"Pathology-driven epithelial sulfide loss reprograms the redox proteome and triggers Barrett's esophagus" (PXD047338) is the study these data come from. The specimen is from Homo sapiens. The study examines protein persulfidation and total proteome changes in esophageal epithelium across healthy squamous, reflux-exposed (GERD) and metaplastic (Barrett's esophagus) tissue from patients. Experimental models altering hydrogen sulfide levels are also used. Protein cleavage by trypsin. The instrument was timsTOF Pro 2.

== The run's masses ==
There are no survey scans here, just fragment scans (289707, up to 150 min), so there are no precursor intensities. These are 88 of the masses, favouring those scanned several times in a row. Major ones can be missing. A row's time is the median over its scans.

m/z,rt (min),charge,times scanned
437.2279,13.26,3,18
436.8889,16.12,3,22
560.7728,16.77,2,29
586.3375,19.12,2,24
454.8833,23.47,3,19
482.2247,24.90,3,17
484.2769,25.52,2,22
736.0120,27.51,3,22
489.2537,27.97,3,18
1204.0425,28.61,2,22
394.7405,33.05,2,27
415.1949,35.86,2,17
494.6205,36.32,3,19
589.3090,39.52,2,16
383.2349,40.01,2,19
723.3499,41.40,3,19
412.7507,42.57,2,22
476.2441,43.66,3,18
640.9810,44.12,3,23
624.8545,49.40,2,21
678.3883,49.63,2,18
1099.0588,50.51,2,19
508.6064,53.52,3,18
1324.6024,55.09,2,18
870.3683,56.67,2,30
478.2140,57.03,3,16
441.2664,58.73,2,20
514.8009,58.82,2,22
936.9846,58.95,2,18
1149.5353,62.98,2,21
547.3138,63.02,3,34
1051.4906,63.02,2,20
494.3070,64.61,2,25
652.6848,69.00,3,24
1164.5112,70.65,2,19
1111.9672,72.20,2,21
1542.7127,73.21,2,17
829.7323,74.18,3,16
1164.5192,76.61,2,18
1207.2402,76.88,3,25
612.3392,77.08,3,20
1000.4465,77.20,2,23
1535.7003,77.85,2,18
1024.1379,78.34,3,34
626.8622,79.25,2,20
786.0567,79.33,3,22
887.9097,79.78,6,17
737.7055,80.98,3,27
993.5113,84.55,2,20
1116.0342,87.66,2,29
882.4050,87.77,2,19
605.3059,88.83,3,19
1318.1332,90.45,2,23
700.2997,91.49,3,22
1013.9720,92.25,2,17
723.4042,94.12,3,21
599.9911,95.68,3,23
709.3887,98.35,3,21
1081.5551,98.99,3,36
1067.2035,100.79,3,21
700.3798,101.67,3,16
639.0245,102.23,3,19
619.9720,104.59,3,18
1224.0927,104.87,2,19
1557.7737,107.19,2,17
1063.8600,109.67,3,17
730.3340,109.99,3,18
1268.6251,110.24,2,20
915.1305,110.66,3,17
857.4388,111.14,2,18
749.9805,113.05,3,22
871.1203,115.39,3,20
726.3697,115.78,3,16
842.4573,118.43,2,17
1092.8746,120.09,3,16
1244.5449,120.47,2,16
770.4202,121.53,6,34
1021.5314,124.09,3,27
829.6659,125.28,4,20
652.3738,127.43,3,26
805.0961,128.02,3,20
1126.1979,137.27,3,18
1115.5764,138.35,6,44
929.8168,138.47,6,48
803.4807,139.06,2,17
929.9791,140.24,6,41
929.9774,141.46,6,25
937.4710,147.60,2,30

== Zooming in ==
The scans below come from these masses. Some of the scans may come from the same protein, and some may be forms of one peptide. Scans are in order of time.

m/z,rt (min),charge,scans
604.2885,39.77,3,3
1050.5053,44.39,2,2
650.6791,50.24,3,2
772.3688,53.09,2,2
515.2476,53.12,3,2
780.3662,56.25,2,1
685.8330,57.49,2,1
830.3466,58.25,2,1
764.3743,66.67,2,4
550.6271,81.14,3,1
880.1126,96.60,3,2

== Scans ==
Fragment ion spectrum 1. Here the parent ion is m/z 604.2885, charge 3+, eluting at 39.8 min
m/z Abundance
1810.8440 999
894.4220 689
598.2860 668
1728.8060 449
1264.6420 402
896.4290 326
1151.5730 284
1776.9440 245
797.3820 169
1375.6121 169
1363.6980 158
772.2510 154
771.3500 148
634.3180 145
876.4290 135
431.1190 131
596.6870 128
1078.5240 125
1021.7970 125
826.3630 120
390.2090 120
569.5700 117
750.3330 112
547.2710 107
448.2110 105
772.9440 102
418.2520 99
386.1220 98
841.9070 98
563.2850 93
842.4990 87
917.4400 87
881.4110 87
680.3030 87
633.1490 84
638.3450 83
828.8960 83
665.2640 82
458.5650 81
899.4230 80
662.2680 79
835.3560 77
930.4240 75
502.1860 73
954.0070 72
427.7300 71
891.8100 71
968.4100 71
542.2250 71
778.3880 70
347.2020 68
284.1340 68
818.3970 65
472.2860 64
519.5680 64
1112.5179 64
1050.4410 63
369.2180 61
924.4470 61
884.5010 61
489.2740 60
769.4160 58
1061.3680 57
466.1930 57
Best hit: QGDM[Oxidation]VLEKPYSEATAR
Confidence: confident, 99%
Close rivals: none
Source protein: Mitochondrial inner membrane m-AAA protease component AFG3L2 (AFG3L2, Q9Y4W6)
Peaks accounted for:
894.4220,y8
598.2860,parent-H2O^3+
1264.6420,y11
1151.5730,y10
797.3820,y7
1375.6121,b12-H2O
1363.6980,y12
634.3180,y6
876.4290,y8-H2O
431.1190,b4-NH3
841.9070,y15^2+
917.4400,b8
899.4230,b8-H2O
347.2020,y3

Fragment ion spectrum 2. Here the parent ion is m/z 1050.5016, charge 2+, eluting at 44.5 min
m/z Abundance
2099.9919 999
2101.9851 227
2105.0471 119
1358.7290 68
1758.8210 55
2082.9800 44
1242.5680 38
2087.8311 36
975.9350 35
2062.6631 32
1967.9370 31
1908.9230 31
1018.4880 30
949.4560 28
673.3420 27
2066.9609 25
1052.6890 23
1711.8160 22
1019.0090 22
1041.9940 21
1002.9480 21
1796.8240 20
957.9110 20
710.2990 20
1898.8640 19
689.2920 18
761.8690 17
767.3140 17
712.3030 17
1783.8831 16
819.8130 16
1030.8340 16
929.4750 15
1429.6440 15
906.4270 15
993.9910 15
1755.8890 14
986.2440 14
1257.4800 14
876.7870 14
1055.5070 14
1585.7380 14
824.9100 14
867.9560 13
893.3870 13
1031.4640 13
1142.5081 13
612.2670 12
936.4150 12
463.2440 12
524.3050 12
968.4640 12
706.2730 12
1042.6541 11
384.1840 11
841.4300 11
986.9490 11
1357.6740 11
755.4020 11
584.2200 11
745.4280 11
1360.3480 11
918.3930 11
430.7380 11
Best hit: M[Oxidation]PPRTPAEASSTGQTGPQSAL
Confidence: tentative, 60%
Close rivals: something else (tentative, 40%)
Source protein: Small ribosomal subunit protein mS40 (MRPS18B, Q9Y676), if the peptide is right
Peaks accounted for:
2099.9919,parent
1242.5680,b12
975.9350,b20-H2O^2+
949.4560,b19^2+
673.3420,y7
1041.9940,parent-NH3^2+
1585.7380,b16
968.4640,y20-NH3^2+

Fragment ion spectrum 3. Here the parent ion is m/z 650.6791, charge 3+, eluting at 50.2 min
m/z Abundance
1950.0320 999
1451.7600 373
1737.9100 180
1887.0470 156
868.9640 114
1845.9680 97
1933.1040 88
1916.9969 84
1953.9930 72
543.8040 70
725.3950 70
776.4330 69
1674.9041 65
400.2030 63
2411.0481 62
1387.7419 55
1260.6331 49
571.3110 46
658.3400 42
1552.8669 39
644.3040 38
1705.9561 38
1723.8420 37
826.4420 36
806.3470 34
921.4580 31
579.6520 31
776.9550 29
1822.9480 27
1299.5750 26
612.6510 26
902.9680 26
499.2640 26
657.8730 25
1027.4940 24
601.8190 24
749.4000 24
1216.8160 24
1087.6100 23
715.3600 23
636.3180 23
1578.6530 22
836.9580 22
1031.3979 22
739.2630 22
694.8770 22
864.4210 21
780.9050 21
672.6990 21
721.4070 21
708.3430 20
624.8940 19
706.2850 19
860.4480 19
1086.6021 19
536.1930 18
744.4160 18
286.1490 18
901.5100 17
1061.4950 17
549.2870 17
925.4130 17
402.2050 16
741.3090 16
Best hit: NVWVHLDGPGVTRPM[Oxidation]KK
Confidence: confident, 99%
Close rivals: none
Source protein: Coagulation factor XIII A chain (F13A1, P00488)
Peaks accounted for:
1950.0320,parent
1451.7600,y13
868.9640,y15^2+
543.8040,y10^2+
776.4330,y6
400.2030,b3
921.4580,b8
499.2640,b4
657.8730,y12^2+
749.4000,b6
1087.6100,y10 isotope
636.3180,b5
836.9580,y15-CH4SO^2+
864.4210,b7
721.4070,a6
860.4480,y15-NH3^2+
1086.6021,y10

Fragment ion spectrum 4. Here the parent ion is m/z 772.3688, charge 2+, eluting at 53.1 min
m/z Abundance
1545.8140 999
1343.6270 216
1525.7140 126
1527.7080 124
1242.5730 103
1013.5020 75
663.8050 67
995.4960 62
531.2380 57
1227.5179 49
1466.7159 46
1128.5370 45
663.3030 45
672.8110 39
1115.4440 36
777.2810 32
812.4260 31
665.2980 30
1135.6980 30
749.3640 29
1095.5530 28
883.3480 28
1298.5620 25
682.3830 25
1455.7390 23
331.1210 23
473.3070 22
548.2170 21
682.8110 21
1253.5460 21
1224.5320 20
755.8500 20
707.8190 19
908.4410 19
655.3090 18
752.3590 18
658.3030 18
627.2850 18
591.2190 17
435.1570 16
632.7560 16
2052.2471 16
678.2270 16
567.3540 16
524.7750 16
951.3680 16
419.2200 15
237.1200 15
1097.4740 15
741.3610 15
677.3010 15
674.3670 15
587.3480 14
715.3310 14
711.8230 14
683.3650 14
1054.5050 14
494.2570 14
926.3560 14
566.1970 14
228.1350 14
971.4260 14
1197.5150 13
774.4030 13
Best hit: SLTNDW[Oxidation]EDHLAVK
Confidence: leaning, 75%
Close rivals: something else (doubtful, 25%)
Source protein: Heat shock protein HSP 90-alpha (HSP90AA1, P07900) (or a close relative), if the peptide is right
Peaks accounted for:
1343.6270,y11
1242.5730,y10
1013.5020,y8
663.8050,y11-NH3^2+
995.4960,y8-H2O
531.2380,b5
1227.5179,b10
1128.5370,y9
663.3030,y11-H2O^2+
1298.5620,b11
682.3830,y6
331.1210,internal TND
567.3540,y5

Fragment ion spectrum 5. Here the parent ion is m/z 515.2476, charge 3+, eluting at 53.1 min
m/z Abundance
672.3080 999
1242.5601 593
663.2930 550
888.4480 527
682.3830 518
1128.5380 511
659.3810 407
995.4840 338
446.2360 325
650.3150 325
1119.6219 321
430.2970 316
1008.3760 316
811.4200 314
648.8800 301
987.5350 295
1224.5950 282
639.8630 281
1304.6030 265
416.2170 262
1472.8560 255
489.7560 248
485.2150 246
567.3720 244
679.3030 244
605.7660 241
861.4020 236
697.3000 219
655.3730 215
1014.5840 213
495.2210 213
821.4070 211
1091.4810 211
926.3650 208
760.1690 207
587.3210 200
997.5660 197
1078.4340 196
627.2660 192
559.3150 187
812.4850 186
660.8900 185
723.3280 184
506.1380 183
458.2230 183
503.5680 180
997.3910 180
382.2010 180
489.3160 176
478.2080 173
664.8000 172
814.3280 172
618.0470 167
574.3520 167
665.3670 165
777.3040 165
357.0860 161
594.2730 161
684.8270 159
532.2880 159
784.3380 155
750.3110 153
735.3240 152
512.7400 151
Best hit: SLTNDW[Oxidation]EDHLAVK
Confidence: leaning, 70%
Close rivals: something else (doubtful, 30%)
Source protein: Heat shock protein HSP 90-alpha (HSP90AA1, P07900) (or a close relative), if the peptide is right
Peaks accounted for:
672.3080,y11^2+
1242.5601,y10
663.2930,y11-H2O^2+
682.3830,y6
1128.5380,y9
995.4840,y8-H2O
430.2970,y4
811.4200,y7
416.2170,b4
665.3670,y6-NH3

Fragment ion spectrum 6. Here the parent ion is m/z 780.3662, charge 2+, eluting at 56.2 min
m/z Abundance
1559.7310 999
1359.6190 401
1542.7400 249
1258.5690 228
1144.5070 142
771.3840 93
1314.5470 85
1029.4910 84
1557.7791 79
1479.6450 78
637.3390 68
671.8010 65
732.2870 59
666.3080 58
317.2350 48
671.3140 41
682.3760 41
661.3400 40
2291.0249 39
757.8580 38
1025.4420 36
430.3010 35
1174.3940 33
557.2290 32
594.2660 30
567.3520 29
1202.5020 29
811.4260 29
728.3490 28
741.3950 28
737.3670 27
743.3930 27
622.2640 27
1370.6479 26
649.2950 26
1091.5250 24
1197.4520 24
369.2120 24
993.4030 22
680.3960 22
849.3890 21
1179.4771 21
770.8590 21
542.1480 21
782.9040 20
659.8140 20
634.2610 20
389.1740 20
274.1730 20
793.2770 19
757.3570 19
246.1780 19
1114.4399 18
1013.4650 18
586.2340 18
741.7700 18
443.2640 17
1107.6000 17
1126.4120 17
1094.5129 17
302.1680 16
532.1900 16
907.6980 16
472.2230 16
Best hit: SLTNDW[Dioxidation]EDHLAVK
Confidence: fairly confident, 90%
Close rivals: none
Source protein: Heat shock protein HSP 90-alpha (HSP90AA1, P07900) (or a close relative)
Peaks accounted for:
1359.6190,y11
1258.5690,y10
1144.5070,y9
1314.5470,b11
1029.4910,y8
671.8010,y11-NH3^2+
732.2870,b6-NH3
671.3140,y11-H2O^2+
682.3760,y6
430.3010,y4
567.3520,y5
811.4260,y7
728.3490,y12-NH3^2+
622.2640,b10^2+
274.1730,a3
246.1780,y2
302.1680,b3

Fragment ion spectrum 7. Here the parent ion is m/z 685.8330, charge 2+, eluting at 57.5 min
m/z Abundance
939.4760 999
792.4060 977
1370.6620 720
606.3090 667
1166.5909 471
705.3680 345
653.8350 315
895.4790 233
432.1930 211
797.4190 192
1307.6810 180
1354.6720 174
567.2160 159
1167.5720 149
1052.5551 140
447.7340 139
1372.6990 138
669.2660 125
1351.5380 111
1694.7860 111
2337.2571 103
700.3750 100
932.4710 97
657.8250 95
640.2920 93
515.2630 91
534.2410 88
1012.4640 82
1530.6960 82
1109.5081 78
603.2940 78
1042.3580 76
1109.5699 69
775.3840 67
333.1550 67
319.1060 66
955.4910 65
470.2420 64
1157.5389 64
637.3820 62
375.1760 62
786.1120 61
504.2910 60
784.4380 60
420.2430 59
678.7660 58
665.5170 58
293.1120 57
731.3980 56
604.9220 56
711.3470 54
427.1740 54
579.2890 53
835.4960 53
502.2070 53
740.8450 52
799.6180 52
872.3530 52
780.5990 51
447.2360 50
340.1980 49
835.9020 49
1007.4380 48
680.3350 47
Best hit: GM[Oxidation]GGLFSVGETTAK
Confidence: confident, 99%
Close rivals: none
Source protein: Mitochondrial inner membrane m-AAA protease component AFG3L2 (AFG3L2, Q9Y4W6)
Peaks accounted for:
939.4760,y9
792.4060,y8
1370.6620,parent
606.3090,y6
1166.5909,y12
705.3680,y7
653.8350,parent-CH4SO^2+
432.1930,b5
1052.5551,y10
1109.5699,y11
775.3840,y8-NH3
319.1060,b4
470.2420,y9^2+
420.2430,y4

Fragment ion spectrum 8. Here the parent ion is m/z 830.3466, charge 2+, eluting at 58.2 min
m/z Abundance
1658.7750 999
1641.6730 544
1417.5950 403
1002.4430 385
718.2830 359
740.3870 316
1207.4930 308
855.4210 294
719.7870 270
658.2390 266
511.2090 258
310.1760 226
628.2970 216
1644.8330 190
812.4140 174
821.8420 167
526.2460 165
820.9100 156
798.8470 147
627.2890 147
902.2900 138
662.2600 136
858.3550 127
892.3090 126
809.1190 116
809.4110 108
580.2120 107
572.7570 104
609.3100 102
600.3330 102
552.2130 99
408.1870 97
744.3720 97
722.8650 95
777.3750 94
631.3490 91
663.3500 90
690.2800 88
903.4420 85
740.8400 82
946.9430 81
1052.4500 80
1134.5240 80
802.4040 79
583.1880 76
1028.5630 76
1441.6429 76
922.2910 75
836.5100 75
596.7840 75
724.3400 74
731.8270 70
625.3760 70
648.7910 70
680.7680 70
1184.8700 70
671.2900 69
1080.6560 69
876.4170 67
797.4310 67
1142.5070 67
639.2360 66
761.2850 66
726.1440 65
Best hit: [Gln->pyro-Glu]-QIGGDGM[Oxidation]M[Oxidation]DITDTYK
Confidence: confident, 99%
Close rivals: none
Source protein: Coagulation factor XIII A chain (F13A1, P00488)
Peaks accounted for:
1002.4430,y8
718.2830,y13^2+
740.3870,y6
855.4210,y7
658.2390,b7
511.2090,b6
310.1760,y2
821.8420,parent-NH3^2+
526.2460,y4
627.2890,y5
902.2900,b9-H2O
680.7680,y12-H2O^2+

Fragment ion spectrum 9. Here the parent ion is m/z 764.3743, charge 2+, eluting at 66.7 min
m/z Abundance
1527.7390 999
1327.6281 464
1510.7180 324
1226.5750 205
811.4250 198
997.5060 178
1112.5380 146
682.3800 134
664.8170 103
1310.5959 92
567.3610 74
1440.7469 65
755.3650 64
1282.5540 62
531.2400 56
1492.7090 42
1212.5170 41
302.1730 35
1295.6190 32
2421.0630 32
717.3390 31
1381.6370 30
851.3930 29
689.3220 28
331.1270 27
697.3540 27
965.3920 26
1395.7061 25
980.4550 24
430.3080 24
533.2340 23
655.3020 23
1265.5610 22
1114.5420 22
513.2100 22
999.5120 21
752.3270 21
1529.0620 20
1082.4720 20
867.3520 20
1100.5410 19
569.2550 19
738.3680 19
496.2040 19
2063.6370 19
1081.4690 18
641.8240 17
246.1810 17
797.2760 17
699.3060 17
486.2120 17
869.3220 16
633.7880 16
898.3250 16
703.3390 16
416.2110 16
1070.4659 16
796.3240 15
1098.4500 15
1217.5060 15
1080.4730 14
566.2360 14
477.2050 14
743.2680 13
Against scan 6, the neutral mass is about 31.98 Da lighter. Shared peaks include that scan's b3, y2, y4, y5, y6 and y7. Moved by the same mass: that scan's b11 to 1282.5540, y8 to 997.5060, y9 to 1112.5380, y10 to 1226.5750, y11 to 1327.6281.
Best hit: SLTNDWEDHLAVK
Confidence: confident, 99%
Close rivals: none
Source protein: Heat shock protein HSP 90-alpha (HSP90AA1, P07900) (or a close relative)
Peaks accounted for:
1527.7390,parent
1327.6281,y11
1226.5750,y10
811.4250,y7
997.5060,y8
1112.5380,y9
682.3800,y6
1310.5959,y11-NH3
567.3610,y5
755.3650,parent-H2O^2+
1282.5540,b11
531.2400,b5
302.1730,b3
1381.6370,b12
331.1270,internal TND
430.3080,y4
655.3020,y11-H2O^2+
1265.5610,b11-NH3
246.1810,y2
699.3060,b6-H2O
416.2110,b4
1098.4500,b9

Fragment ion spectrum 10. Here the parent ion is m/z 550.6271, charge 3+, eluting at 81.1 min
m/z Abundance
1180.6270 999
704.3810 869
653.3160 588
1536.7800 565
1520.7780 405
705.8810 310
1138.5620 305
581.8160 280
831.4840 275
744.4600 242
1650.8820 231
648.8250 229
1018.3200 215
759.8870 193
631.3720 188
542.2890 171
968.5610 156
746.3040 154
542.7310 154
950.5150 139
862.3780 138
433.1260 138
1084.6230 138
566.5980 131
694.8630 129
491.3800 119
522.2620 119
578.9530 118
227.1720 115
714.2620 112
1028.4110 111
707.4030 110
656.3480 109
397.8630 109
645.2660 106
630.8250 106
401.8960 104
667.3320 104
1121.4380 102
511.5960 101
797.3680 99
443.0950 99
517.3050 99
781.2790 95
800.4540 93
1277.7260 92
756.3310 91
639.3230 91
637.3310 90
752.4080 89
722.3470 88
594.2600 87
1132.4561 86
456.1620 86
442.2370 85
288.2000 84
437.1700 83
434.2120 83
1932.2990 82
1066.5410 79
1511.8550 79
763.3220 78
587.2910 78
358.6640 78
Best hit: LEINPDHSIIETLR
Confidence: confident, 99%
Close rivals: none
Source protein: Heat shock protein HSP 90-alpha (HSP90AA1, P07900)
Peaks accounted for:
1180.6270,y10
704.3810,y12^2+
1536.7800,y13
581.8160,y10-H2O^2+
831.4840,y7
744.4600,y6
759.8870,y13-H2O^2+
631.3720,y5
542.2890,y9^2+
968.5610,y8
639.3230,y11-NH3^2+
288.2000,y2
1066.5410,y9-NH3

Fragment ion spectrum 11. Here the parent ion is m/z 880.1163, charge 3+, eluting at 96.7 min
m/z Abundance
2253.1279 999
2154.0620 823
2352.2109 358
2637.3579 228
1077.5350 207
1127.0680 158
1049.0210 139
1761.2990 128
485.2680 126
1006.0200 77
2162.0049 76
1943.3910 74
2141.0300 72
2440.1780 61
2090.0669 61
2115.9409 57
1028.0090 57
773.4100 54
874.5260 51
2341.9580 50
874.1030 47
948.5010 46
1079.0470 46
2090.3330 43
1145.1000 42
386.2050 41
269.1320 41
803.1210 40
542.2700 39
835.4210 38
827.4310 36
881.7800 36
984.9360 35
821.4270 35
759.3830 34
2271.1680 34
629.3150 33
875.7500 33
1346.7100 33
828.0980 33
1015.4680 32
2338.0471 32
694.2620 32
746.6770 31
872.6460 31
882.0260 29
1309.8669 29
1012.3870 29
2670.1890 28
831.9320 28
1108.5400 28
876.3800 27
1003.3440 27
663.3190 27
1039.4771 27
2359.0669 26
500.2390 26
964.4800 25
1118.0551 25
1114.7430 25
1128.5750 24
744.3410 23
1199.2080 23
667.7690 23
Best hit: GTQVVGSDM[Oxidation]TVTVEFTNPLKETLR
Confidence: fairly confident, 90%
Close rivals: none
Source protein: Coagulation factor XIII A chain (F13A1, P00488)
Peaks accounted for:
2253.1279,y20
2154.0620,y19
2352.2109,y21
1077.5350,y19^2+
1127.0680,y20^2+
1049.0210,y18^2+
485.2680,b5
2090.0669,y19-CH4SO
874.1030,parent-H2O^3+
386.2050,b4
629.3150,b7
1118.0551,y20-H2O^2+
744.3410,b8

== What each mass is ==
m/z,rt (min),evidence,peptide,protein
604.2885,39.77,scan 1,QGDM[Oxidation]VLEKPYSEATAR,AFG3L2
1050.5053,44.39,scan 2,M[Oxidation]PPRTPAEASSTGQTGPQSAL (uncertain),"MRPS18B, if the peptide is right"
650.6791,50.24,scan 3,NVWVHLDGPGVTRPM[Oxidation]KK,F13A1
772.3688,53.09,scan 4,SLTNDW[Oxidation]EDHLAVK (uncertain),"HSP90AA1 (or a close relative), if the peptide is right"
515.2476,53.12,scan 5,SLTNDW[Oxidation]EDHLAVK (uncertain),"HSP90AA1 (or a close relative), if the peptide is right"
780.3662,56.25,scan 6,SLTNDW[Dioxidation]EDHLAVK,HSP90AA1 (or a close relative)
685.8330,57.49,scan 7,GM[Oxidation]GGLFSVGETTAK,AFG3L2
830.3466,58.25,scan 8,[Gln->pyro-Glu]-QIGGDGM[Oxidation]M[Oxidation]DITDTYK,F13A1
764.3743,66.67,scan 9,SLTNDWEDHLAVK,HSP90AA1 (or a close relative)
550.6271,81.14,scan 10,LEINPDHSIIETLR,HSP90AA1
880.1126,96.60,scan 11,GTQVVGSDM[Oxidation]TVTVEFTNPLKETLR,F13A1

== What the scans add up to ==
- Scans 1 and 7: 2 peptides of Mitochondrial inner membrane m-AAA protease component AFG3L2 (AFG3L2, Q9Y4W6). These scans cover residues 284-297 and 680-695 of its 797 residues.
- Scans 3, 8 and 11: 3 peptides of Coagulation factor XIII A chain (F13A1, P00488). These scans cover residues 469-483 and 639-679 of its 732 residues.
- Scans 6, 9 and 10: 2 peptides of Heat shock protein HSP 90-alpha (HSP90AA1, P07900). These scans cover residues 315-327 and 634-647 of its 732 residues. 1 of the peptides could also come from a close relative. Scans 4 and 5 may belong here too.